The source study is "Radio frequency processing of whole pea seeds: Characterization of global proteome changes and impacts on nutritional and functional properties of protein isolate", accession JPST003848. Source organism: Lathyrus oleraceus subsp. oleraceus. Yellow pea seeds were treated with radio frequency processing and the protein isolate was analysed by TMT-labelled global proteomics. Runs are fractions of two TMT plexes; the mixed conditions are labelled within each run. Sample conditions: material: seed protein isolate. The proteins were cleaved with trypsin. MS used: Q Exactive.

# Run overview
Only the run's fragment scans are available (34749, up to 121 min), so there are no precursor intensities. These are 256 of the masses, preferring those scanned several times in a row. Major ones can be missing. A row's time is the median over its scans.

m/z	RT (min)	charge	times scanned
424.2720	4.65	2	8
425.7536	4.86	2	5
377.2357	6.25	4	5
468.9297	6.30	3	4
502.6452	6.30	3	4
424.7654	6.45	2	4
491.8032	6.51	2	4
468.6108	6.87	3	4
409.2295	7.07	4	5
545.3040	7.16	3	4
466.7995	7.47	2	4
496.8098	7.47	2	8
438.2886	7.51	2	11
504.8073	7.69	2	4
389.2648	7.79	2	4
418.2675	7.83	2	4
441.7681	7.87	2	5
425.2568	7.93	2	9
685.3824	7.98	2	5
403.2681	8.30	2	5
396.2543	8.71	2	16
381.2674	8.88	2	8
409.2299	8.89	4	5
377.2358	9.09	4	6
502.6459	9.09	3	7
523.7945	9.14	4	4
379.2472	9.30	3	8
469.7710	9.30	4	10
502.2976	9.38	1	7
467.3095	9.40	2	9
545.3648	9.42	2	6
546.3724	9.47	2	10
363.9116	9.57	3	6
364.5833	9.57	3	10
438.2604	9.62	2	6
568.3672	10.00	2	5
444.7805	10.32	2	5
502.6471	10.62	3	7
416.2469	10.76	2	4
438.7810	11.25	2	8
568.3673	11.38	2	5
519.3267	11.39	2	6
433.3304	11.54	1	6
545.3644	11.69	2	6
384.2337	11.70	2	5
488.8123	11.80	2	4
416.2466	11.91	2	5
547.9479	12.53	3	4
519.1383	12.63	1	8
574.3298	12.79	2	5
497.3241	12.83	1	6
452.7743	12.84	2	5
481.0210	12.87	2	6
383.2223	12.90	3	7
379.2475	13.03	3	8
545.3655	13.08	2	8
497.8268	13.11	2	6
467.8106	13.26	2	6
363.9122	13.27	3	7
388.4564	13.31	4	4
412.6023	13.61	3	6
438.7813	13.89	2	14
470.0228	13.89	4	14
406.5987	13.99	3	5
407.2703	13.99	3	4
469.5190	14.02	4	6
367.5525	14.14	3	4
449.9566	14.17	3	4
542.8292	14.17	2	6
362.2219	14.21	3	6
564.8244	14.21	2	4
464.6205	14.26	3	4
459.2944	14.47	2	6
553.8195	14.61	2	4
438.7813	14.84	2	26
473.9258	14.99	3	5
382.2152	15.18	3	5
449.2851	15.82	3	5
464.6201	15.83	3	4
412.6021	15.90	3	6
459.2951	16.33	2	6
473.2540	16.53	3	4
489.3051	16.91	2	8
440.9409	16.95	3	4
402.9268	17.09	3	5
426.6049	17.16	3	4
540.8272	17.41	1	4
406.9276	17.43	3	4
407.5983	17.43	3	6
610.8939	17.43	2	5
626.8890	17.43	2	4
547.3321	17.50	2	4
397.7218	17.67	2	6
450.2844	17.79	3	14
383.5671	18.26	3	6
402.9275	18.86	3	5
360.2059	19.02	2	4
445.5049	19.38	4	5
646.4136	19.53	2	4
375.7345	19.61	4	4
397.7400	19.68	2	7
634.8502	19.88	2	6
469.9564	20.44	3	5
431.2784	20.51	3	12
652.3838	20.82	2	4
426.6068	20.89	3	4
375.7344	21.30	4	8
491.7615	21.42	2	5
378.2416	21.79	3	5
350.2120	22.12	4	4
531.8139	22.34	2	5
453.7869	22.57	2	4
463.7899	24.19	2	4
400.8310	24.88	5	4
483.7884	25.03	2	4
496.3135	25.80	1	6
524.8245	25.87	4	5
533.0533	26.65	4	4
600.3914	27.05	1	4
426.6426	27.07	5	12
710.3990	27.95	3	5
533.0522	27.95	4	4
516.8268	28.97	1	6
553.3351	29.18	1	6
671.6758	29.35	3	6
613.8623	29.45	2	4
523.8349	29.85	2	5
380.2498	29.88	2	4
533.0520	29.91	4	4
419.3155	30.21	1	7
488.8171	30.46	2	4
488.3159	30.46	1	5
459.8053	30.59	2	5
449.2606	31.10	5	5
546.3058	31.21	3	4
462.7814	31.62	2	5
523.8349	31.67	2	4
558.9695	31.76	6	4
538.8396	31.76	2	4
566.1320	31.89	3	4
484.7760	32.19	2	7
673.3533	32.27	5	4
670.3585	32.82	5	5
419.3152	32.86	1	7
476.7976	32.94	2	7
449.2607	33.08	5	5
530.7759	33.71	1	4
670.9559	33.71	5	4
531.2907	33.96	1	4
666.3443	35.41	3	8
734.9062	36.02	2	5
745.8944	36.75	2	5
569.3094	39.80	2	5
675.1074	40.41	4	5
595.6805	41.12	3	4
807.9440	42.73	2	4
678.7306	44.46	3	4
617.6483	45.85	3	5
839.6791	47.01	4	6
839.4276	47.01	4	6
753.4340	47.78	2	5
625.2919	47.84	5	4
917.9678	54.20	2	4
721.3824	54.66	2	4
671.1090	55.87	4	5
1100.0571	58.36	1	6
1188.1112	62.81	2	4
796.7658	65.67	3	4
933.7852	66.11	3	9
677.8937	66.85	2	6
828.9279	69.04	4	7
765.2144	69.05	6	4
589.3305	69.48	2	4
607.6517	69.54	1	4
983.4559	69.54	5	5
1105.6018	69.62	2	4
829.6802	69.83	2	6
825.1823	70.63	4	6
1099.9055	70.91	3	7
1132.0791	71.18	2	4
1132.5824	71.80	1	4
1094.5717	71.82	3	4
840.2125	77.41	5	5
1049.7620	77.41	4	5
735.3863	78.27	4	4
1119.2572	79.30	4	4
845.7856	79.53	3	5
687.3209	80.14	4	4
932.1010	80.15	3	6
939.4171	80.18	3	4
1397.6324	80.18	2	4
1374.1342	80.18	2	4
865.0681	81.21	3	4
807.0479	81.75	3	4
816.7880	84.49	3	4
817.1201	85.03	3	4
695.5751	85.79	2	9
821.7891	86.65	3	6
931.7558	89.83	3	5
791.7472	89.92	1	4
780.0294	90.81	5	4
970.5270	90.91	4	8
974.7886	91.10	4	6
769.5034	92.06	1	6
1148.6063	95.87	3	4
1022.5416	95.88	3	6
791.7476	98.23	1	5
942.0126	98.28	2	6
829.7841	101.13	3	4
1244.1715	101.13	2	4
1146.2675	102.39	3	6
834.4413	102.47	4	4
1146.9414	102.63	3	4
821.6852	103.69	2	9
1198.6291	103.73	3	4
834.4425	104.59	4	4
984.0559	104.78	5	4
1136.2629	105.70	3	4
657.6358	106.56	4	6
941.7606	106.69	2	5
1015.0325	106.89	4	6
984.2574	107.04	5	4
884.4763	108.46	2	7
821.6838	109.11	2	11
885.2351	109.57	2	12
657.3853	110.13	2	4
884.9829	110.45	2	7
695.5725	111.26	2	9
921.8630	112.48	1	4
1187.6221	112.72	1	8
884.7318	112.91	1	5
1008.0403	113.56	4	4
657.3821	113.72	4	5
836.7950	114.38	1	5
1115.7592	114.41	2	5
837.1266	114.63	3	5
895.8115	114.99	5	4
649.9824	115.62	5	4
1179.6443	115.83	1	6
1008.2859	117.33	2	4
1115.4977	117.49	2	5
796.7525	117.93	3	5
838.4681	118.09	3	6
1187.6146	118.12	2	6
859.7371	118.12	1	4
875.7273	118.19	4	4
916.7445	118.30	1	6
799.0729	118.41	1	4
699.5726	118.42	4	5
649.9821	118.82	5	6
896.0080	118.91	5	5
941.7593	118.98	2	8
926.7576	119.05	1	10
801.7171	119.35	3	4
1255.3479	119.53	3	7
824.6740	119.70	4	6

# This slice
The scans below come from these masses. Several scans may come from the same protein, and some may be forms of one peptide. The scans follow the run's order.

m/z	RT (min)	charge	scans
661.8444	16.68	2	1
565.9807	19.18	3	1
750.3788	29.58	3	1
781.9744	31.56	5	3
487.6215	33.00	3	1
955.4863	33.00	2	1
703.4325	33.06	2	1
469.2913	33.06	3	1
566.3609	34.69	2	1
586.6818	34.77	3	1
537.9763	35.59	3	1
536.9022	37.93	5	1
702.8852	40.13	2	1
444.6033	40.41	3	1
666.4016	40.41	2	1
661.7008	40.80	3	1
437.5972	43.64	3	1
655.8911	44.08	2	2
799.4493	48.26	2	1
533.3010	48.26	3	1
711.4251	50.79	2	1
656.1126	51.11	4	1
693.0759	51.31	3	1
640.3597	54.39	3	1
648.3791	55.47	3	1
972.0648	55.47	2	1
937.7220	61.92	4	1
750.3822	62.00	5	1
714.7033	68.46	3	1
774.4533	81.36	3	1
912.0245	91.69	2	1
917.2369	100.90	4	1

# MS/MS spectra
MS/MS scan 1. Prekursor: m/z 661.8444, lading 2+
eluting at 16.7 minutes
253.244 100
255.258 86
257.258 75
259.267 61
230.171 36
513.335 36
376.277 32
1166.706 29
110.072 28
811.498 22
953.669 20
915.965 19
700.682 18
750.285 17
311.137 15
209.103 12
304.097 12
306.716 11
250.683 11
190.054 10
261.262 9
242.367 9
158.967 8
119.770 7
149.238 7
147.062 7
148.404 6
Assigned peaks: y1 = 376.28 | y2 = 513.34 | y5 = 811.50 | b1 = 190.05 | b2 = 304.10 | b3-CH4SO = 311.14 | H immonium = 110.07 | tag ion = 230.17
Sequences that fit:
1. [Acetyl]-M[Oxidation]NAHANLHK[TMT6plex] (confidence 0.99)
Protein: protein-serine/threonine phosphatase (KIW84_072364, A0A9D4ZU94)

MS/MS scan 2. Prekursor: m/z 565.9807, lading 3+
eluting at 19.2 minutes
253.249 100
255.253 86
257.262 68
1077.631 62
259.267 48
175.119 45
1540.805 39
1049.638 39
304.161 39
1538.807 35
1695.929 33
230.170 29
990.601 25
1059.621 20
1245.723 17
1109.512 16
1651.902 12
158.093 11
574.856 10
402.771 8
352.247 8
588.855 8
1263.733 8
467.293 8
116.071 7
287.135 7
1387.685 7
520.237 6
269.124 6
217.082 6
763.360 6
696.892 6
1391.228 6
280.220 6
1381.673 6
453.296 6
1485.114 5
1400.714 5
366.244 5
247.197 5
Assigned peaks: y1 = 175.12 | y2 = 304.16 | y4 = 520.24 | y7 = 763.36 | y11 = 1109.51 | b3 2+ = 366.24 | b5 2+ = 467.29 | b6 = 990.60 | b7 = 1077.63 | b8 2+ = 588.86 | b9 = 1263.73 | b10 2+ = 696.89 | y1-NH3 = 158.09 | y2-NH3 = 287.14 | b7-H2O = 1059.62 | b9-H2O = 1245.72 | a7 = 1049.64 | p = 1695.93 | tag ion = 230.17
Sequences that fit:
1. [TMT6plex]-K[TMT6plex]GSTTGSVSEER (confidence 0.99)
Protein: peptidylprolyl isomerase (KIW84_021319, A0A9D4YC02)

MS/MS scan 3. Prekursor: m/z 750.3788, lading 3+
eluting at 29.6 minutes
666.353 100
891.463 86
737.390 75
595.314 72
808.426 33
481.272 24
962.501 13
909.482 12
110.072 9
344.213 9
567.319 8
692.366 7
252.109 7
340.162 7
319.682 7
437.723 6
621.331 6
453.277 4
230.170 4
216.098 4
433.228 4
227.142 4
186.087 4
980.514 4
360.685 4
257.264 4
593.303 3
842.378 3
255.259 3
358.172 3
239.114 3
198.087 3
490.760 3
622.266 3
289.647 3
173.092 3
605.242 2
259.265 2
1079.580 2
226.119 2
Assigned peaks: y3 = 358.17 | y8 = 842.38 | b1 = 344.21 | b2 = 481.27 | b3 = 595.31 | b4 = 666.35 | b5 = 737.39 | b6 = 808.43 | b7 = 909.48 | b8 = 980.51 | b8 2+ = 490.76 | b9 = 1079.58 | y3-H2O = 340.16 | b3-NH3 2+ = 289.65 | b5-NH3 2+ = 360.69 | b7-H2O = 891.46 | b8-H2O = 962.50 | a2 = 453.28 | a3 = 567.32 | internal AT = 173.09 | internal NA = 186.09 | internal NT-H2O = 198.09 | internal NT = 216.10 | internal HT = 239.11 | internal HN = 252.11 | H immonium = 110.07 | tag ion = 230.17
Sequences that fit:
1. [TMT6plex]-NHNAAATAVNTLGQGQNHTT (confidence 0.99)
Protein: Seed albumin protein of a late embryogenesis abundant group 1 (SCA, A0A8J9XGW9)

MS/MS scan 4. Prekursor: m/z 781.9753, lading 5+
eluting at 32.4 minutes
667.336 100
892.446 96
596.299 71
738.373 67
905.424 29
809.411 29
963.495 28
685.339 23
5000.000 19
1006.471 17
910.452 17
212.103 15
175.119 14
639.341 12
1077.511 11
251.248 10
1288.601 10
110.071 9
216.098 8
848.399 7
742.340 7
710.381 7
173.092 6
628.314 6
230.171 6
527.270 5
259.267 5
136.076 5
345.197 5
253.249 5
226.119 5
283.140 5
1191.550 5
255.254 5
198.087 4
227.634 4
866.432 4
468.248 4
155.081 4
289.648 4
Assigned peaks: y1 = 175.12 | y5 = 527.27 | y6 = 628.31 | y7 = 685.34 | y8 = 848.40 | y9 = 905.42 | y10 = 1006.47 | y11 = 1077.51 | y12 = 1191.55 | y13 = 1288.60 | b1 = 345.20 | b3 = 596.30 | b4 = 667.34 | b5 = 738.37 | b6 = 809.41 | b7 = 910.45 | b3-H2O 2+ = 289.65 | b7-H2O = 892.45 | a4 = 639.34 | a5 = 710.38 | internal AT-H2O = 155.08 | internal AT = 173.09 | internal NT-H2O = 198.09 | internal NP = 212.10 | internal NT = 216.10 | internal PNA = 283.14 | H immonium = 110.07 | Y immonium = 136.08 | tag ion = 230.17
Sequences that fit:
1. [TMT6plex]-N[Deamidated]HNAAATAVNTLGQGQNHTTGTGGNPNATGYGTGGTHR (confidence 0.90)
Protein: Seed albumin protein of a late embryogenesis abundant group 1 (SCA, A0A8J9XGW9)

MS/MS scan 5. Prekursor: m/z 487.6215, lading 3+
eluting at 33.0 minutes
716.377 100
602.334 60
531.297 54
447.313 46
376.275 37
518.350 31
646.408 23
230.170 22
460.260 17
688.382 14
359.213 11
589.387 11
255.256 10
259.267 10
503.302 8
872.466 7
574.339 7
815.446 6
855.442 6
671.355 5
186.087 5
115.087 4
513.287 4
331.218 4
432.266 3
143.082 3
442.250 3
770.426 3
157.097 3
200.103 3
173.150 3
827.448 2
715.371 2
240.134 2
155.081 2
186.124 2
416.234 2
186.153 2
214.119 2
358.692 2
Assigned peaks: y1 = 376.28 | y2 = 447.31 | y3 = 518.35 | y4 = 589.39 | y5 = 646.41 | b1 = 359.21 | b2 = 460.26 | b3 = 531.30 | b4 = 602.33 | b5 = 716.38 | b6 = 815.45 | b7 = 872.47 | b2-H2O = 442.25 | b3-H2O = 513.29 | b7-NH3 = 855.44 | a1 = 331.22 | a2 = 432.27 | a3 = 503.30 | a4 = 574.34 | a5 = 688.38 | internal AA-CO = 115.09 | internal AA = 143.08 | internal VG = 157.10 | internal AN = 186.09 | internal NV-CO = 186.12 | internal GAA = 200.10 | internal NV = 214.12 | tag ion = 230.17
Sequences that fit:
1. [TMT6plex]-ETAANVGAAAK[TMT6plex] (confidence 0.99)
Protein: Seed albumin protein of a late embryogenesis abundant group 1 (SCA, A0A8J9XGW9)

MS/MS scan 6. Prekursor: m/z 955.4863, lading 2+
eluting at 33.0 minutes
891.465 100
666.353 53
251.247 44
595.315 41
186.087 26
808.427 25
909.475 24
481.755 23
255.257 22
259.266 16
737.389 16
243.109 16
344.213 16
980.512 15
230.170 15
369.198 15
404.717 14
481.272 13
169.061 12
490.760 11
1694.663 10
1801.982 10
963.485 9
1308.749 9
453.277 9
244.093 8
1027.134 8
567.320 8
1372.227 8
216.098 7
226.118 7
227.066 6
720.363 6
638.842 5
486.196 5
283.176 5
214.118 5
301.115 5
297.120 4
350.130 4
Relative to scan 3, the neutral mass is about 339.16 Da lighter. The peaks in common include scan 3's b2, b3, b4, b5, b6, b7, b8 and b8 2+.
Assigned peaks: b1 = 344.21 | b2 = 481.27 | b3 = 595.32 | b4 = 666.35 | b5 = 737.39 | b6 = 808.43 | b7 = 909.48 | b8 = 980.51 | b8 2+ = 490.76 | y2-H2O = 243.11 | y2-NH3 = 244.09 | y3-NH3 = 301.12 | y5-NH3 = 486.20 | b5-NH3 = 720.36 | b7-H2O = 891.47 | b8-NH3 = 963.49 | b8-H2O 2+ = 481.76 | a2 = 453.28 | a3 = 567.32 | internal NA = 186.09 | internal VN = 214.12 | internal NT = 216.10 | tag ion = 230.17
Sequences that fit:
1. [TMT6plex]-NHNAAATAVNTLGQGQN (confidence 0.99)
Protein: Seed albumin protein of a late embryogenesis abundant group 1 (SCA, A0A8J9XGW9)

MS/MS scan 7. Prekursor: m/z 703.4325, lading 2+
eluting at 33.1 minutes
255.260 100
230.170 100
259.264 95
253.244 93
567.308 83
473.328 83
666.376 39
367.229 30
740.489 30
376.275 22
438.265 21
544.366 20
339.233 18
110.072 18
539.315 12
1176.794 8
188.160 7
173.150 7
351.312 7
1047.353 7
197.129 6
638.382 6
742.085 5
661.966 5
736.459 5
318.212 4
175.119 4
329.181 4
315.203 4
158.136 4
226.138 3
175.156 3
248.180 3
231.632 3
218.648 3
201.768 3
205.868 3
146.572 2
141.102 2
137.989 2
Assigned peaks: y1 = 376.28 | y2 = 473.33 | y3 = 544.37 | y5 = 740.49 | b1 = 367.23 | b2 = 438.27 | b3 = 567.31 | b4 = 666.38 | a1 = 339.23 | a3 = 539.32 | a4 = 638.38 | internal VP = 197.13 | H immonium = 110.07 | tag ion = 230.17
Sequences that fit:
1. [TMT6plex]-HAEVPVAPK[TMT6plex] (confidence 0.99)
Protein: Uncharacterized protein (KIW84_050953, A0A9D4WMR5)

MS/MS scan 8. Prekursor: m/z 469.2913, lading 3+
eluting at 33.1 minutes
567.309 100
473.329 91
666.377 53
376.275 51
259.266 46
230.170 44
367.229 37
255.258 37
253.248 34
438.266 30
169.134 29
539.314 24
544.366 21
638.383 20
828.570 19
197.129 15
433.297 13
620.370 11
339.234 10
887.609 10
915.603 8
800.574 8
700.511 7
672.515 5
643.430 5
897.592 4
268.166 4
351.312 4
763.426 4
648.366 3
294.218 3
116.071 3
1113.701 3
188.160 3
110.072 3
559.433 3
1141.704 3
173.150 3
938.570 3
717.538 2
Same neutral mass as scan 7, in a different charge state and at about the same time. Shared peaks include scan 7's b1, b2, b3, b4, y1, y2 and y3.
Assigned peaks: y1 = 376.28 | y2 = 473.33 | y3 = 544.37 | y4 = 643.43 | b1 = 367.23 | b2 = 438.27 | b3 = 567.31 | b4 = 666.38 | b5 = 763.43 | b4-H2O = 648.37 | a1 = 339.23 | a3 = 539.31 | a4 = 638.38 | internal VP-CO = 169.13 | internal VP = 197.13 | internal PVA = 268.17 | H immonium = 110.07 | tag ion = 230.17
Sequences that fit:
1. [TMT6plex]-HAEVPVAPK[TMT6plex] (confidence 0.99)
Protein: Uncharacterized protein (KIW84_050953, A0A9D4WMR5)

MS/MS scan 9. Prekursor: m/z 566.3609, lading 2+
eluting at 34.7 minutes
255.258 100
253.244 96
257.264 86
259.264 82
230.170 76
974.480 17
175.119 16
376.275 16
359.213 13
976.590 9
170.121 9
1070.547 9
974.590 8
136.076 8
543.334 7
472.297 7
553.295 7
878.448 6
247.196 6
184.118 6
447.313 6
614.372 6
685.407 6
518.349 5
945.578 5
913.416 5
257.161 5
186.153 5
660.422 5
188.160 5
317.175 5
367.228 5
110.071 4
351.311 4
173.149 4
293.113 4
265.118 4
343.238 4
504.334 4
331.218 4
Assigned peaks: y1 = 376.28 | y2 = 447.31 | y3 = 518.35 | y5 = 660.42 | b1 = 359.21 | b2 = 472.30 | b3 = 543.33 | b4 = 614.37 | b5 = 685.41 | a1 = 331.22 | tag ion = 230.17
Sequences that fit:
1. [TMT6plex]-EIAAAAK[TMT6plex] (confidence 0.85)
2. anything else (confidence 0.15)
Protein: peptidylprolyl isomerase (KIW84_021319, A0A9D4YC02)

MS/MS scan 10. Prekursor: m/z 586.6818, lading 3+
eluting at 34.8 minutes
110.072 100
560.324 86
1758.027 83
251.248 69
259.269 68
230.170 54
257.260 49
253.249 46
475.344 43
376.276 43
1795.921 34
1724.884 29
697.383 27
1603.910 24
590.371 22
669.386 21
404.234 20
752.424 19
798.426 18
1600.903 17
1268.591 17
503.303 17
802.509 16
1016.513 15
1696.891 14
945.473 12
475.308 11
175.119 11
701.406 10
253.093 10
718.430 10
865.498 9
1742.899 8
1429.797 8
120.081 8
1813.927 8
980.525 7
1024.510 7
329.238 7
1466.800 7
Assigned peaks: y1 = 175.12 | y5 = 802.51 | y11 = 1429.80 | b1 = 329.24 | p = 1758.03 | tag ion = 230.17
Sequences that fit:
1. [TMT6plex]-VAQAELDK[TMT6plex]QAAR (confidence 0.90)
Protein: Seed albumin protein of a late embryogenesis abundant group 1 (SCA, A0A8J9XGW9)

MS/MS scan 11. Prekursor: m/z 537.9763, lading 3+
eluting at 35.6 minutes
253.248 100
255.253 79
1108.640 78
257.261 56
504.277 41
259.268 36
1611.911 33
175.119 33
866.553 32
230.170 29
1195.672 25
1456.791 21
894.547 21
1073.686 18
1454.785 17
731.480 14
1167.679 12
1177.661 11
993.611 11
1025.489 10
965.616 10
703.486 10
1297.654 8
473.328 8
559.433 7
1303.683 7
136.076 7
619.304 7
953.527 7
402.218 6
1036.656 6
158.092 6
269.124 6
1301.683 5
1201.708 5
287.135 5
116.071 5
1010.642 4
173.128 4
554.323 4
Assigned peaks: y1 = 175.12 | y4 = 504.28 | y5 = 619.30 | y9 = 1025.49 | b3 = 731.48 | b4 = 894.55 | b5 = 993.61 | b6 = 1108.64 | b7 = 1195.67 | y1-NH3 = 158.09 | y2-NH3 = 287.14 | b7-H2O = 1177.66 | a1 = 559.43 | a3 = 703.49 | a4 = 866.55 | a5 = 965.62 | a7 = 1167.68 | p = 1611.91 | Y immonium = 136.08 | tag ion = 230.17
Sequences that fit:
1. [TMT6plex]-K[TMT6plex]GSYVDSLER (confidence 0.99)
Protein: protein-serine/threonine phosphatase (KIW84_072364, A0A9D4ZU94)

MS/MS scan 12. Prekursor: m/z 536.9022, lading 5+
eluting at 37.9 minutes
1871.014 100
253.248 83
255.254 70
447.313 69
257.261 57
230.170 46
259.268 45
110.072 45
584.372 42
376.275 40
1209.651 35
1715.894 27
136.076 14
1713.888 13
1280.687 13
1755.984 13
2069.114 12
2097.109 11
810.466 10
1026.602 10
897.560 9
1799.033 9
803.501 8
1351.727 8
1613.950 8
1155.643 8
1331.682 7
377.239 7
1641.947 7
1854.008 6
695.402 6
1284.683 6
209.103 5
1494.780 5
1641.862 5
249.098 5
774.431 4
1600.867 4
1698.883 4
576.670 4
Assigned peaks: y1 = 376.28 | y2 = 447.31 | y3 = 584.37 | y5 = 810.47 | b1 = 377.24 | b3 = 897.56 | b4 = 1026.60 | b5 = 1155.64 | b6 = 1284.68 | b7 = 1641.95 | b8 = 1755.98 | b9 = 1871.01 | b11 = 2097.11 | y4-H2O = 695.40 | a7 = 1613.95 | a11 = 2069.11 | internal HA = 209.10 | H immonium = 110.07 | Y immonium = 136.08 | tag ion = 230.17
Sequences that fit:
1. [TMT6plex]-FYK[TMT6plex]EEEK[TMT6plex]NDPEHAK[TMT6plex] (confidence 0.99)
Protein: Phosphoglycerate kinase (KIW84_010283, A0A9D5B9J8)

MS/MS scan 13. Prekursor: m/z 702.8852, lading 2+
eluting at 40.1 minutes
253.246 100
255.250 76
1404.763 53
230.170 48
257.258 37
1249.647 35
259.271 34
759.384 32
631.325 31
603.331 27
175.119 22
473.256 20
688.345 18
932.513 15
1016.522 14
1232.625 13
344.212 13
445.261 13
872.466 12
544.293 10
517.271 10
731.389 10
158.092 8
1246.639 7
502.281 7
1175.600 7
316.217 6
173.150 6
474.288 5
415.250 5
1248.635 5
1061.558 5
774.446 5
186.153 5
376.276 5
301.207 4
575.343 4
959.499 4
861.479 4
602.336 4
Assigned peaks: y1 = 175.12 | y8 = 774.45 | y9 = 861.48 | y10 = 932.51 | y11 = 1061.56 | b1 = 344.21 | b2 = 473.26 | b3 = 544.29 | b4 = 631.33 | b5 = 688.35 | b6 = 759.38 | b7 = 872.47 | b8 = 959.50 | b9 = 1016.52 | y1-NH3 = 158.09 | a1 = 316.22 | a2 = 445.26 | a4 = 603.33 | a6 = 731.39 | p = 1404.76 | tag ion = 230.17
Sequences that fit:
1. [TMT6plex]-NEASGALSGLTR (confidence 0.99)
Protein: threonine--tRNA ligase (KIW84_023212, A0A9D5B665)

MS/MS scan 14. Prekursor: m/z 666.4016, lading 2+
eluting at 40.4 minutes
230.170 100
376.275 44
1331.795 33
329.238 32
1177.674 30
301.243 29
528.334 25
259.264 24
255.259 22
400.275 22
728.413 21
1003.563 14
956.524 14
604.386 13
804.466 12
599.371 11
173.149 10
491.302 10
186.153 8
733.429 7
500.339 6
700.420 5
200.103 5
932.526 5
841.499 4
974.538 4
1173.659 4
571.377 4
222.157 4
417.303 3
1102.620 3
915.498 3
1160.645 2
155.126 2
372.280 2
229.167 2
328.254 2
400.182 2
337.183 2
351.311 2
Relative to scan 10, the neutral mass is about 426.23 Da lighter. Shared peaks include scan 10's b1. Moved by the same mass: scan 10's y5 to 376.28 (y1 here), y11 to 1003.56 (y7 here).
Assigned peaks: y1 = 376.28 | y2 = 491.30 | y3 = 604.39 | y4 = 733.43 | y5 = 804.47 | y6 = 932.53 | y7 = 1003.56 | b1 = 329.24 | b2 = 400.28 | b3 = 528.33 | b4 = 599.37 | b5 = 728.41 | b6 = 841.50 | b7 = 956.52 | y6-NH3 = 915.50 | a1 = 301.24 | a2 = 372.28 | a3 = 500.34 | a4 = 571.38 | a5 = 700.42 | p = 1331.80 | internal AQ = 200.10 | internal AQAE = 400.18 | tag ion = 230.17
Sequences that fit:
1. [TMT6plex]-VAQAELDK[TMT6plex] (confidence 0.99)
Protein: Seed albumin protein of a late embryogenesis abundant group 1 (SCA, A0A8J9XGW9)

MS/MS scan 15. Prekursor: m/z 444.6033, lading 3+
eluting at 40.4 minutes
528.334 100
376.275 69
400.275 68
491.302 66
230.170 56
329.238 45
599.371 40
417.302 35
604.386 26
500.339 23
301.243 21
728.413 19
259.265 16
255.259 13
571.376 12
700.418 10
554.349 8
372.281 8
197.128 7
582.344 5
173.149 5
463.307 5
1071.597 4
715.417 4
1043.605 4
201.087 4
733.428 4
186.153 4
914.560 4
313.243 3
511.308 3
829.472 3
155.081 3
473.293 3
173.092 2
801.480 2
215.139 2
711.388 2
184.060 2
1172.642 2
The same neutral mass as scan 14, in a different charge state and at about the same time. Shared peaks include that scan's b2, b3, b4, b5, y1, y2, y3 and y4.
Assigned peaks: y1 = 376.28 | y2 = 491.30 | y3 = 604.39 | y4 = 733.43 | b1 = 329.24 | b2 = 400.28 | b3 = 528.33 | b4 = 599.37 | b5 = 728.41 | y2-H2O = 473.29 | y4-H2O = 715.42 | b3-NH3 = 511.31 | b4-NH3 = 582.34 | b5-NH3 = 711.39 | a1 = 301.24 | a2 = 372.28 | a3 = 500.34 | a4 = 571.38 | a5 = 700.42 | internal AE-CO = 173.09 | internal AE = 201.09 | tag ion = 230.17
Sequences that fit:
1. [TMT6plex]-VAQAELDK[TMT6plex] (confidence 0.99)
Protein: Seed albumin protein of a late embryogenesis abundant group 1 (SCA, A0A8J9XGW9)

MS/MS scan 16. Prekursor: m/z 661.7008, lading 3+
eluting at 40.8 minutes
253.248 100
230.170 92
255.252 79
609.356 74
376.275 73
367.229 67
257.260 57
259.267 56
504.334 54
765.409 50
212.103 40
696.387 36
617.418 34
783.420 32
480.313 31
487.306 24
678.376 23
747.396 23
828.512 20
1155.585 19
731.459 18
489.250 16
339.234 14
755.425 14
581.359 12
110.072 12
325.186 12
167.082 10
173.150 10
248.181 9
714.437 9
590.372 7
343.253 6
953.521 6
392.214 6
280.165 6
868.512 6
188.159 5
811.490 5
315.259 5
Assigned peaks: y1 = 376.28 | y2 = 504.33 | y3 = 617.42 | y4 = 731.46 | y5 = 828.51 | b1 = 367.23 | b2 = 480.31 | b3 = 609.36 | b4 = 696.39 | b5 = 783.42 | b5 2+ = 392.21 | b7 = 953.52 | b9 = 1155.59 | y2-NH3 = 487.31 | y4-NH3 = 714.44 | y5-NH3 = 811.49 | b4-H2O = 678.38 | b5-H2O = 765.41 | a1 = 339.23 | a3 = 581.36 | a5 = 755.43 | internal PN = 212.10 | internal PNL = 325.19 | H immonium = 110.07 | tag ion = 230.17
Sequences that fit:
1. [TMT6plex]-HLESSIGSDPNLQK[TMT6plex] (confidence 0.99)
Protein: phosphoglucomutase (alpha-D-glucose-1,6-bisphosphate-dependent) (KIW84_064953, A0A9D5A9R0)

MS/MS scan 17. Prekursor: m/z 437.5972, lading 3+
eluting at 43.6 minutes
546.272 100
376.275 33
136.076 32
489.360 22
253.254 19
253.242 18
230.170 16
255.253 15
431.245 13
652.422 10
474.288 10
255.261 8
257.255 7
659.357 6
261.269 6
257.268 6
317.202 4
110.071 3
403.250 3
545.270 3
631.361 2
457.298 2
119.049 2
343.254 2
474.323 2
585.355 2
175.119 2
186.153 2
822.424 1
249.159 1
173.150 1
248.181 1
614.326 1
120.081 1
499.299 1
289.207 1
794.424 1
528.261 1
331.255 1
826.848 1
Assigned peaks: y1 = 376.28 | y2 = 489.36 | y3 = 652.42 | b1 = 317.20 | b2 = 431.25 | b3 = 546.27 | b4 = 659.36 | b5 = 822.42 | b3-H2O = 528.26 | a1 = 289.21 | a2 = 403.25 | a4 = 631.36 | a5 = 794.42 | Y immonium = 136.08 | tag ion = 230.17
Sequences that fit:
1. [TMT6plex]-SNDIYLK[TMT6plex] (confidence 0.99)
Protein: 60S ribosomal protein L18 (KIW84_064091, A0A9D5AAL6)

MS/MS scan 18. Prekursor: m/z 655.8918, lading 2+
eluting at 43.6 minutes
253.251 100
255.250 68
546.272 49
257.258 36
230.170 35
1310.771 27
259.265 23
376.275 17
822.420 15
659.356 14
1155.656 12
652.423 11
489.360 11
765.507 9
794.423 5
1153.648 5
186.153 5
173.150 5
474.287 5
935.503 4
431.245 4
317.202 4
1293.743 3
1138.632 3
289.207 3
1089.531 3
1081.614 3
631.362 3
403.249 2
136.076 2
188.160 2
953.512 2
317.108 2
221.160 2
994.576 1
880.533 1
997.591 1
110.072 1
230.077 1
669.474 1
Same neutral mass as scan 17, in a different charge state and at about the same time. The peaks in common include that scan's b1, b2, b3, b4, b5, y1, y2 and y3.
Assigned peaks: y1 = 376.28 | y2 = 489.36 | y3 = 652.42 | y4 = 765.51 | y5 = 880.53 | y6 = 994.58 | b1 = 317.20 | b2 = 431.25 | b3 = 546.27 | b4 = 659.36 | b5 = 822.42 | b6 = 935.50 | a1 = 289.21 | a2 = 403.25 | a4 = 631.36 | a5 = 794.42 | p = 1310.77 | Y immonium = 136.08 | tag ion = 230.17
Sequences that fit:
1. [TMT6plex]-SNDIYLK[TMT6plex] (confidence 0.99)
Protein: 60S ribosomal protein L18 (KIW84_064091, A0A9D5AAL6)

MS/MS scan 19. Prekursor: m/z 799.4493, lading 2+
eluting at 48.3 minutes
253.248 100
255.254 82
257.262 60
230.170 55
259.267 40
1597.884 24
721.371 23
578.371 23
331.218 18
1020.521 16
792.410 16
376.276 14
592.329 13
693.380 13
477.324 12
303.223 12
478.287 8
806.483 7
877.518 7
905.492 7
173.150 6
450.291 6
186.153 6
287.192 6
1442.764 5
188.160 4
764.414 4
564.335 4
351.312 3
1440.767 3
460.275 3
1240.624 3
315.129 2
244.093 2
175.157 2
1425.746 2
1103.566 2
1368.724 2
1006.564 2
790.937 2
Assigned peaks: y1 = 376.28 | y2 = 477.32 | y3 = 578.37 | y5 = 806.48 | y6 = 877.52 | y7 = 1006.56 | b1 = 331.22 | b2 = 478.29 | b3 = 592.33 | b4 = 721.37 | b5 = 792.41 | b6 = 905.49 | b7 = 1020.52 | b2-H2O = 460.28 | b8-H2O = 1103.57 | a1 = 303.22 | a2 = 450.29 | a3 = 564.34 | a4 = 693.38 | a5 = 764.41 | p-NH3 2+ = 790.94 | p = 1597.88 | internal NEA = 315.13 | tag ion = 230.17
Sequences that fit:
1. [TMT6plex]-TFNEALDTTK[TMT6plex] (confidence 0.99)
Protein: Phosphoglycerate kinase (KIW84_010283, A0A9D5B9J8)

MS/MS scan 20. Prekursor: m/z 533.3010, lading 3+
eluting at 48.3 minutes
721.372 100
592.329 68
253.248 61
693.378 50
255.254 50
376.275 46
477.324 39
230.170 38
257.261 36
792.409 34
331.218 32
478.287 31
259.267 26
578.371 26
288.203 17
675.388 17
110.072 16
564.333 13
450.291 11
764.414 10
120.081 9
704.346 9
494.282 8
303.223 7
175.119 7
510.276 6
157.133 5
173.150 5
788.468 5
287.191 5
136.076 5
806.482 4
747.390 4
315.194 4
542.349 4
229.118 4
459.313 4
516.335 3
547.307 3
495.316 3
The same neutral mass as scan 19, at another charge and at about the same time. Shared peaks include scan 19's b2, b3, b4, b5, y1, y2, y3 and y5.
Assigned peaks: y1 = 376.28 | y2 = 477.32 | y3 = 578.37 | y5 = 806.48 | b1 = 331.22 | b2 = 478.29 | b3 = 592.33 | b4 = 721.37 | b5 = 792.41 | y2-H2O = 459.31 | y4-H2O = 675.39 | y5-H2O = 788.47 | b4-NH3 = 704.35 | a1 = 303.22 | a2 = 450.29 | a3 = 564.33 | a4 = 693.38 | a5 = 764.41 | internal LD = 229.12 | F immonium = 120.08 | tag ion = 230.17
Sequences that fit:
1. [TMT6plex]-TFNEALDTTK[TMT6plex] (confidence 0.99)
Protein: Phosphoglycerate kinase (KIW84_010283, A0A9D5B9J8)

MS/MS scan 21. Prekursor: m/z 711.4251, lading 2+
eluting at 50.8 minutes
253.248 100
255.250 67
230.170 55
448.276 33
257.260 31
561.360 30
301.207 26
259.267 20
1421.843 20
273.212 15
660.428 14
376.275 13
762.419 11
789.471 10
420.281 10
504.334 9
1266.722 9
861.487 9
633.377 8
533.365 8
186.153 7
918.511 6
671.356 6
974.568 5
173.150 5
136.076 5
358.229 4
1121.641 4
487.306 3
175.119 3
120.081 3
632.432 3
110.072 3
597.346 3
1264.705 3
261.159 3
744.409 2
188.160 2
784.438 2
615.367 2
Assigned peaks: y1 = 376.28 | y2 = 504.33 | y3 = 633.38 | y4 = 762.42 | y5 = 861.49 | y6 = 974.57 | y7 = 1121.64 | b1 = 301.21 | b2 = 448.28 | b3 = 561.36 | b4 = 660.43 | b5 = 789.47 | b6 = 918.51 | y2-NH3 = 487.31 | y3-H2O = 615.37 | y4-H2O = 744.41 | a1 = 273.21 | a2 = 420.28 | a3 = 533.37 | a4 = 632.43 | p = 1421.84 | F immonium = 120.08 | tag ion = 230.17
Sequences that fit:
1. [TMT6plex]-AFLVEEQK[TMT6plex] (confidence 0.99)
Protein: Large ribosomal subunit protein eL34 (RPL34, P40590)

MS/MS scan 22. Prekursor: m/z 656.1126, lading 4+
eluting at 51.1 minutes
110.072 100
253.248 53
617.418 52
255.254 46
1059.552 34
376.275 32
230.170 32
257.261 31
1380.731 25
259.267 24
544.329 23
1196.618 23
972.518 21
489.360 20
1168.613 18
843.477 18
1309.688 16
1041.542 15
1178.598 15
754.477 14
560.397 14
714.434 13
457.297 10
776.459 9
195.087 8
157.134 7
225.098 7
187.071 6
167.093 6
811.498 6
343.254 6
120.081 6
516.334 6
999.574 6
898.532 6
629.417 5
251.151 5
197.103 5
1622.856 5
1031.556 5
Assigned peaks: y1 = 376.28 | y2 = 489.36 | y3 = 560.40 | y4 = 617.42 | y5 = 754.48 | y6 = 811.50 | y7 = 898.53 | y8 = 999.57 | b1 = 343.25 | b2 = 457.30 | b3 = 544.33 | b5 = 714.43 | b6 = 843.48 | b7 = 972.52 | b8 = 1059.55 | b9 = 1196.62 | b10 = 1309.69 | b11 = 1380.73 | b13 = 1622.86 | b8-H2O = 1041.54 | b9-H2O = 1178.60 | a3 = 516.33 | a8 = 1031.56 | a9 = 1168.61 | internal GH-CO = 167.09 | internal GE = 187.07 | internal GH = 195.09 | internal SH-CO = 197.10 | internal SH = 225.10 | internal HL = 251.15 | H immonium = 110.07 | tag ion = 230.17
Sequences that fit:
1. [TMT6plex]-LNSIGEESHLAIETSGHGALK[TMT6plex] (confidence 0.99)
Protein: phosphoglucomutase (alpha-D-glucose-1,6-bisphosphate-dependent) (KIW84_064953, A0A9D5A9R0)

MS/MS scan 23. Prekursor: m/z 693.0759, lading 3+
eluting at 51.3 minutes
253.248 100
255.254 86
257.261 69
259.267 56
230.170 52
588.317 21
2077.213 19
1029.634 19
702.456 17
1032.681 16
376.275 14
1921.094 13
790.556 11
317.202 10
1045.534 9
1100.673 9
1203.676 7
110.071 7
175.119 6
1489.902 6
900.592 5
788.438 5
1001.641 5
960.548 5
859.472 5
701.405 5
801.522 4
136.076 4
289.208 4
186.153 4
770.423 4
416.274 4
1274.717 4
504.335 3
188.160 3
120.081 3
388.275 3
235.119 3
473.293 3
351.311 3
Assigned peaks: y1 = 376.28 | y3 = 790.56 | y5 = 1032.68 | y10 = 1489.90 | b1 = 317.20 | b2 = 416.27 | b3 = 473.29 | b4 = 588.32 | b5 = 701.41 | b6 = 788.44 | b7 = 859.47 | b9 = 1045.53 | b6-H2O = 770.42 | a1 = 289.21 | a2 = 388.28 | p = 2077.21 | tag ion = 230.17
Sequences that fit:
1. [TMT6plex]-SVGDLSAADLEGK[TMT6plex]K[TMT6plex] (confidence 0.99)
Protein: Phosphoglycerate kinase (KIW84_010283, A0A9D5B9J8)

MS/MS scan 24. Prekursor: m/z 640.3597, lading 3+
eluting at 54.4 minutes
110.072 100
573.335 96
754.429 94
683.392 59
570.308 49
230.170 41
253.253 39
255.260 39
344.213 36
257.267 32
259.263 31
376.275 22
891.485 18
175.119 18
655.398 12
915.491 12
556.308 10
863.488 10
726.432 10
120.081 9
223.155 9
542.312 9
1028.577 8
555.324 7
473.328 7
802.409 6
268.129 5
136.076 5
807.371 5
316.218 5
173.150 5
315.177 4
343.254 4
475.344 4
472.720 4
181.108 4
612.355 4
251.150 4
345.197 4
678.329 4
Assigned peaks: y1 = 175.12 | y5 = 573.34 | y7 = 802.41 | y8 = 915.49 | y9 = 1028.58 | b1 = 344.21 | b3 = 570.31 | b4 = 683.39 | b5 = 754.43 | b6 = 891.49 | y5-H2O = 555.32 | y5-NH3 = 556.31 | a1 = 316.22 | a3 = 542.31 | a4 = 655.40 | a5 = 726.43 | a6 = 863.49 | internal HI-CO = 223.16 | internal HI = 251.15 | H immonium = 110.07 | tag ion = 230.17
Sequences that fit:
1. [TMT6plex]-NPELAHILNDPSTLR (confidence 0.99)
Protein: Uncharacterized protein (KIW84_024358, A0A9D4YLB5)

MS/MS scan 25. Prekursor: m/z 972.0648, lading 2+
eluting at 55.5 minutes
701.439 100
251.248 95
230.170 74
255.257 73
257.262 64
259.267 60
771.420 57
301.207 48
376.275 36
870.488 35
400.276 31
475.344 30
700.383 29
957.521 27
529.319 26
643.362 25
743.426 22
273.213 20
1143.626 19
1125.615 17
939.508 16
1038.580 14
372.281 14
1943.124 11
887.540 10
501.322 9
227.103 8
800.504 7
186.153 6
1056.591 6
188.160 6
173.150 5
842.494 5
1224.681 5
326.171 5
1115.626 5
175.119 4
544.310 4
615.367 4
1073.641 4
Assigned peaks: y1 = 376.28 | y2 = 475.34 | y4 = 701.44 | y5 = 800.50 | y6 = 887.54 | y8 = 1073.64 | b1 = 301.21 | b2 = 400.28 | b3 = 529.32 | b4 = 643.36 | b5 = 700.38 | b6 = 771.42 | b7 = 870.49 | b8 = 957.52 | b9 = 1056.59 | b10 = 1143.63 | b8-H2O = 939.51 | b9-H2O = 1038.58 | b10-H2O = 1125.62 | b11-H2O = 1224.68 | a1 = 273.21 | a2 = 372.28 | a3 = 501.32 | a4 = 615.37 | a6 = 743.43 | a7 = 842.49 | a10 = 1115.63 | p = 1943.12 | internal PE = 227.10 | internal VPE = 326.17 | tag ion = 230.17
Sequences that fit:
1. [TMT6plex]-AVENGAVSVSVPEVK[TMT6plex] (confidence 0.99)
Protein: VOC domain-containing protein (KIW84_075951, A0A9D4VV01)

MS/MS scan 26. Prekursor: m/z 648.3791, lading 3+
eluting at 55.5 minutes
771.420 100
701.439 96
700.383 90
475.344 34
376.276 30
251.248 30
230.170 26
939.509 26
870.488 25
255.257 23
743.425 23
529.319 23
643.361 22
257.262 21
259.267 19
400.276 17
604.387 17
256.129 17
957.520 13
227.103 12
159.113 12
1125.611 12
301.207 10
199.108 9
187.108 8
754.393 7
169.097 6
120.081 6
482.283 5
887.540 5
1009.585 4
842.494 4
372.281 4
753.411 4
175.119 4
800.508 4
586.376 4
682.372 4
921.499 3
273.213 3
The same neutral mass as scan 25, in a different charge state and at about the same time. The peaks in common include scan 25's b6, b7, b8, y1, y2, y4, y5 and y6.
Assigned peaks: y1 = 376.28 | y2 = 475.34 | y3 = 604.39 | y4 = 701.44 | y5 = 800.51 | y6 = 887.54 | b1 = 301.21 | b2 = 400.28 | b3 = 529.32 | b4 = 643.36 | b5 = 700.38 | b6 = 771.42 | b7 = 870.49 | b8 = 957.52 | y3-H2O = 586.38 | b5-H2O = 682.37 | b6-H2O = 753.41 | b6-NH3 = 754.39 | b8-H2O = 939.51 | b10-H2O = 1125.61 | a1 = 273.21 | a2 = 372.28 | a6 = 743.43 | a7 = 842.49 | internal VS-CO = 159.11 | internal VS-H2O = 169.10 | internal VS = 187.11 | internal PE-CO = 199.11 | internal PE = 227.10 | tag ion = 230.17
Sequences that fit:
1. [TMT6plex]-AVENGAVSVSVPEVK[TMT6plex] (confidence 0.99)
Protein: VOC domain-containing protein (KIW84_075951, A0A9D4VV01)

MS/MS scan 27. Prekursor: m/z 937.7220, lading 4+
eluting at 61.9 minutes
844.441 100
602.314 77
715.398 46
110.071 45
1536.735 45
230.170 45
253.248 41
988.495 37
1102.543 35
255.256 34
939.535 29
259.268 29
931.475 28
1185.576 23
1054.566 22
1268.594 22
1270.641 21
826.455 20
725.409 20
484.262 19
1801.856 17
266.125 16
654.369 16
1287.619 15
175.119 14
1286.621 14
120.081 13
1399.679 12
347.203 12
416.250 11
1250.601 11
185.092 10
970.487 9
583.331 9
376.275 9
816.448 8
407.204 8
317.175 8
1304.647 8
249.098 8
Assigned peaks: y1 = 175.12 | y3 = 347.20 | y4 = 484.26 | y5 = 583.33 | y6 = 654.37 | y7 = 725.41 | y8 = 826.46 | y9 = 939.54 | y10 = 1054.57 | y12 = 1270.64 | y13 = 1399.68 | y14 = 1536.74 | y16 = 1801.86 | b1 = 416.25 | b3 = 602.31 | b4 = 715.40 | b5 = 844.44 | b6 = 931.48 | b7 = 988.50 | b8 = 1102.54 | b10 = 1304.65 | b7-H2O = 970.49 | b9-H2O = 1185.58 | b10-H2O = 1286.62 | b10-NH3 = 1287.62 | a5 = 816.45 | internal HQ = 266.13 | H immonium = 110.07 | F immonium = 120.08 | tag ion = 230.17
Sequences that fit:
1. [TMT6plex]-WGELESGNTTIAFTPIHQHETDDLTAAVHATR (confidence 0.99)
Protein: VOC domain-containing protein (KIW84_075951, A0A9D4VV01)

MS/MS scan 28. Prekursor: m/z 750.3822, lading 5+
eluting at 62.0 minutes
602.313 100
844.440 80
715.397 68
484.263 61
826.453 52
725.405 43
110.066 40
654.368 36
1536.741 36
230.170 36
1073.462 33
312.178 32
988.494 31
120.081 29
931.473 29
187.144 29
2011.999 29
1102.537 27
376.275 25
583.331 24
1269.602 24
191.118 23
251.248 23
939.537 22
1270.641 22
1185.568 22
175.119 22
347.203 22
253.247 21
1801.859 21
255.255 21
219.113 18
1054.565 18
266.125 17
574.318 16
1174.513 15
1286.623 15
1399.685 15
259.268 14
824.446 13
The same neutral mass as scan 27, at another charge and at about the same time. Shared peaks include that scan's y7, y8, y9, y10, y12, y13, y14 and y16.
Assigned peaks: y1 = 175.12 | y3 = 347.20 | y4 = 484.26 | y5 = 583.33 | y6 = 654.37 | y7 = 725.41 | y8 = 826.45 | y9 = 939.54 | y10 = 1054.57 | y12 = 1270.64 | y13 = 1399.69 | y14 = 1536.74 | y16 = 1801.86 | y18 = 2012.00 | b3 = 602.31 | b4 = 715.40 | b5 = 844.44 | b6 = 931.47 | b7 = 988.49 | b8 = 1102.54 | b9-H2O = 1185.57 | b10-H2O = 1286.62 | a3 = 574.32 | internal AF-CO = 191.12 | internal AF = 219.11 | internal HQ = 266.13 | F immonium = 120.08 | tag ion = 230.17
Sequences that fit:
1. [TMT6plex]-WGELESGNTTIAFTPIHQHETDDLTAAVHATR (confidence 0.90)
Protein: VOC domain-containing protein (KIW84_075951, A0A9D4VV01)

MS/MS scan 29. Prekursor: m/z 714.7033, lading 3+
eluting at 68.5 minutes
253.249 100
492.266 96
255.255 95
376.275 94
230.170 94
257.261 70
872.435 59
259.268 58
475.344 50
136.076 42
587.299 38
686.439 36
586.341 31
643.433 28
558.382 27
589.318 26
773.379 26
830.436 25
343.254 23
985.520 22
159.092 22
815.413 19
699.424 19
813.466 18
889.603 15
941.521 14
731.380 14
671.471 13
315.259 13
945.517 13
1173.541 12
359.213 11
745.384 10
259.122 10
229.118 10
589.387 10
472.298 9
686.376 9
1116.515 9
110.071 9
Assigned peaks: y1 = 376.28 | y2 = 475.34 | b1 = 359.21 | b3 = 587.30 | b4 = 773.38 | b7 = 1116.52 | b8 = 1173.54 | y3-CH4SO = 558.38 | a4 = 745.38 | Y immonium = 136.08 | W immonium = 159.09 | tag ion = 230.17
Sequences that fit:
1. [TMT6plex]-ENNWLDDGAYLM[Oxidation]VK[TMT6plex] (confidence 0.99)
Protein: phosphoglucomutase (alpha-D-glucose-1,6-bisphosphate-dependent) (KIW84_064953, A0A9D5A9R0)
Probable co-eluting peptide: [TMT6plex]-FDPPEGIVIDGSPNVK[TMT6plex] [z=3] - b2 = 492.27 | b3 = 589.32 | y3 = 589.39 | b4 = 686.38 | y4 = 686.44 | b5 = 815.41 | b6 = 872.44 | y7 = 945.52 | b7 = 985.52

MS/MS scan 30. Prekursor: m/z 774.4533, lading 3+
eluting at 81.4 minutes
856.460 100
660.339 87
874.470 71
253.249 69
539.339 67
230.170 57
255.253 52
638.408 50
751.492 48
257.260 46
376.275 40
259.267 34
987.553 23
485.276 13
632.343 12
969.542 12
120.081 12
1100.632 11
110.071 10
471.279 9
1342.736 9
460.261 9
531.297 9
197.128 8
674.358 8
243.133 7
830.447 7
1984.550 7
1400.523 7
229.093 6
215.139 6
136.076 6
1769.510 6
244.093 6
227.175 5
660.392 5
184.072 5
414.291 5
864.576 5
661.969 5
Assigned peaks: y1 = 376.28 | y2 = 539.34 | y3 = 638.41 | y4 = 751.49 | y5 = 864.58 | b2 = 460.26 | b3 = 531.30 | b4 = 660.34 | b6 = 874.47 | b7 = 987.55 | b8 = 1100.63 | b6-H2O = 856.46 | b7-H2O = 969.54 | a4 = 632.34 | internal IT-H2O = 197.13 | internal IT = 215.14 | internal LL = 227.18 | internal NN = 229.09 | internal EI = 243.13 | internal EN = 244.09 | Y immonium = 136.08 | tag ion = 230.17
Sequences that fit:
1. [TMT6plex]-TEAEITLLENNIIVYK[TMT6plex] (confidence 0.99)
Protein: Coatomer subunit zeta (KIW84_045843, A0A9D4XP95)

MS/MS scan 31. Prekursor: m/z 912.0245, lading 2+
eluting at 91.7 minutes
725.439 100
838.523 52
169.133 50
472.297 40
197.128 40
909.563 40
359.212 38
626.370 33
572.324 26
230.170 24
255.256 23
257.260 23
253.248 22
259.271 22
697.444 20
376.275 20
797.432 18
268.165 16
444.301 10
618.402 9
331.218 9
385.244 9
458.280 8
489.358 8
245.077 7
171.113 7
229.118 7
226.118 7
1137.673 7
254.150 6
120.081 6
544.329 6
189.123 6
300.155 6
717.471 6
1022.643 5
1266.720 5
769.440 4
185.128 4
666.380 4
Assigned peaks: y2 = 189.12 | y4 = 385.24 | b1 = 359.21 | b2 = 472.30 | b4 = 626.37 | b5 = 725.44 | b6 = 838.52 | b7 = 909.56 | b8 = 1022.64 | b9 = 1137.67 | b10 = 1266.72 | y2-H2O = 171.11 | a1 = 331.22 | a2 = 444.30 | a5 = 697.44 | internal PV-CO = 169.13 | internal LA = 185.13 | internal PV = 197.13 | internal LD = 229.12 | internal DE = 245.08 | internal PGV = 254.15 | internal LPG = 268.17 | internal ALD = 300.16 | tag ion = 230.17
Sequences that fit:
1. [TMT6plex]-ELPGVLALDEATPVAV (confidence 0.99)
Protein: Phosphoglycerate kinase (KIW84_010283, A0A9D5B9J8)

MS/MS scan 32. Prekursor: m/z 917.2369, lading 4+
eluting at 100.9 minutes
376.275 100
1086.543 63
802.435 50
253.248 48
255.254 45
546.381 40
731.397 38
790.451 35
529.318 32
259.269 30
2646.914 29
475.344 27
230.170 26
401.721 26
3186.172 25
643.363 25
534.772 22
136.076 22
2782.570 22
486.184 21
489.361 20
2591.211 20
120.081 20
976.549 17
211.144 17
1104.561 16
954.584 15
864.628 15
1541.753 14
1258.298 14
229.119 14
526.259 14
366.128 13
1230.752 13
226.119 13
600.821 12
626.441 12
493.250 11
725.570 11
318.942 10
Assigned peaks: y1 = 376.28 | y2 = 475.34 | y3 = 546.38 | y5 = 790.45 | y7 = 976.55 | b3 = 529.32 | b5 = 731.40 | b6 = 802.44 | b9 = 1104.56 | b9-H2O = 1086.54 | internal PI = 211.14 | internal DI = 229.12 | internal SYD = 366.13 | Y immonium = 136.08 | tag ion = 230.17
Sequences that fit:
1. [TMT6plex]-LADMAANSTIVSYDIENLESPILSVEDAVK[TMT6plex] (confidence 0.90)
Protein: indole-3-acetaldehyde oxidase (KIW84_020763, A0A9D5B4I1)

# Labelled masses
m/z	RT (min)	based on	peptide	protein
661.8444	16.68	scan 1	[Acetyl]-M[Oxidation]NAHANLHK[TMT6plex]	protein-serine/threonine phosphatase (A0A9D4ZU94)
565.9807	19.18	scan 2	[TMT6plex]-K[TMT6plex]GSTTGSVSEER	peptidylprolyl isomerase (A0A9D4YC02)
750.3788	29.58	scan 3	[TMT6plex]-NHNAAATAVNTLGQGQNHTT	SCA
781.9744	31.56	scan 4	[TMT6plex]-N[Deamidated]HNAAATAVNTLGQGQNHTTGTGGNPNATGYGTGGTHR	SCA
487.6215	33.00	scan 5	[TMT6plex]-ETAANVGAAAK[TMT6plex]	SCA
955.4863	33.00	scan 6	[TMT6plex]-NHNAAATAVNTLGQGQN	SCA
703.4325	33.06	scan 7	[TMT6plex]-HAEVPVAPK[TMT6plex]	Uncharacterized protein (A0A9D4WMR5)
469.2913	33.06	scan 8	[TMT6plex]-HAEVPVAPK[TMT6plex]	Uncharacterized protein (A0A9D4WMR5)
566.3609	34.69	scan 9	[TMT6plex]-EIAAAAK[TMT6plex]	peptidylprolyl isomerase (A0A9D4YC02)
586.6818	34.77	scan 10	[TMT6plex]-VAQAELDK[TMT6plex]QAAR	SCA
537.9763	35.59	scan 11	[TMT6plex]-K[TMT6plex]GSYVDSLER	protein-serine/threonine phosphatase (A0A9D4ZU94)
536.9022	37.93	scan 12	[TMT6plex]-FYK[TMT6plex]EEEK[TMT6plex]NDPEHAK[TMT6plex]	Phosphoglycerate kinase (A0A9D5B9J8)
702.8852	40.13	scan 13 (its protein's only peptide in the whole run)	[TMT6plex]-NEASGALSGLTR	threonine--tRNA ligase (A0A9D5B665) (rests on one peptide)
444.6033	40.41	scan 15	[TMT6plex]-VAQAELDK[TMT6plex]	SCA
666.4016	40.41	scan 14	[TMT6plex]-VAQAELDK[TMT6plex]	SCA
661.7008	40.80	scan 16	[TMT6plex]-HLESSIGSDPNLQK[TMT6plex]	phosphoglucomutase (alpha-D-glucose-1,6-bisphosphate-dependent) (A0A9D5A9R0)
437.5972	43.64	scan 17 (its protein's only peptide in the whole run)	[TMT6plex]-SNDIYLK[TMT6plex]	60S ribosomal protein L18 (A0A9D5AAL6) (rests on one peptide)
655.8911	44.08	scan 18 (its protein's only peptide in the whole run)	[TMT6plex]-SNDIYLK[TMT6plex]	60S ribosomal protein L18 (A0A9D5AAL6) (rests on one peptide)
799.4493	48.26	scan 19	[TMT6plex]-TFNEALDTTK[TMT6plex]	Phosphoglycerate kinase (A0A9D5B9J8)
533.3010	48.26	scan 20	[TMT6plex]-TFNEALDTTK[TMT6plex]	Phosphoglycerate kinase (A0A9D5B9J8)
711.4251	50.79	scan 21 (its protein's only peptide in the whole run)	[TMT6plex]-AFLVEEQK[TMT6plex]	RPL34 (rests on one peptide)
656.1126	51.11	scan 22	[TMT6plex]-LNSIGEESHLAIETSGHGALK[TMT6plex]	phosphoglucomutase (alpha-D-glucose-1,6-bisphosphate-dependent) (A0A9D5A9R0)
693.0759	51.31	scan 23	[TMT6plex]-SVGDLSAADLEGK[TMT6plex]K[TMT6plex]	Phosphoglycerate kinase (A0A9D5B9J8)
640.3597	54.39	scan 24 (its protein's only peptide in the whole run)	[TMT6plex]-NPELAHILNDPSTLR	Uncharacterized protein (A0A9D4YLB5) (rests on one peptide)
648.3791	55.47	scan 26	[TMT6plex]-AVENGAVSVSVPEVK[TMT6plex]	VOC domain-containing protein (A0A9D4VV01)
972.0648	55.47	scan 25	[TMT6plex]-AVENGAVSVSVPEVK[TMT6plex]	VOC domain-containing protein (A0A9D4VV01)
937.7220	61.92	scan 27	[TMT6plex]-WGELESGNTTIAFTPIHQHETDDLTAAVHATR	VOC domain-containing protein (A0A9D4VV01)
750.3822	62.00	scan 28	[TMT6plex]-WGELESGNTTIAFTPIHQHETDDLTAAVHATR	VOC domain-containing protein (A0A9D4VV01)
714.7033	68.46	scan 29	[TMT6plex]-ENNWLDDGAYLM[Oxidation]VK[TMT6plex]	phosphoglucomutase (alpha-D-glucose-1,6-bisphosphate-dependent) (A0A9D5A9R0)
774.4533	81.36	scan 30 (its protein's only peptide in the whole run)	[TMT6plex]-TEAEITLLENNIIVYK[TMT6plex]	Coatomer subunit zeta (A0A9D4XP95) (rests on one peptide)
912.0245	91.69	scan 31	[TMT6plex]-ELPGVLALDEATPVAV	Phosphoglycerate kinase (A0A9D5B9J8)
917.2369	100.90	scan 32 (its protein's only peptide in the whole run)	[TMT6plex]-LADMAANSTIVSYDIENLESPILSVEDAVK[TMT6plex]	indole-3-acetaldehyde oxidase (A0A9D5B4I1) (rests on one peptide)

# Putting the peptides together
- Scans 1 and 11: 2 peptides of protein-serine/threonine phosphatase (KIW84_072364, A0A9D4ZU94). These scans cover residues 1-9 and 31-40 of its 320 residues.
- Scans 2 and 9: 2 peptides of peptidylprolyl isomerase (KIW84_021319, A0A9D4YC02). These scans cover residues 124-135 and 146-152 of its 188 residues.
- Scans 3, 4, 5, 6, 10, 14 and 15: 6 peptides of Seed albumin protein of a late embryogenesis abundant group 1 (SCA, A0A8J9XGW9). These scans cover residues 6-16 and 52-101 of its 101 residues.
- Scans 12, 19, 20, 23 and 31: 4 peptides of Phosphoglycerate kinase (KIW84_010283, A0A9D5B9J8). These scans cover residues 80-93, 197-210, 381-390 and 465-480 of its 480 residues.
- Scans 16, 22 and 29: 3 peptides of phosphoglucomutase (alpha-D-glucose-1,6-bisphosphate-dependent) (KIW84_064953, A0A9D5A9R0). These scans cover residues 441-475 and 537-550 of its 618 residues.
- Scans 25, 26, 27 and 28: 2 peptides of VOC domain-containing protein (KIW84_075951, A0A9D4VV01). These scans cover residues 44-75 and 99-113 of its 142 residues.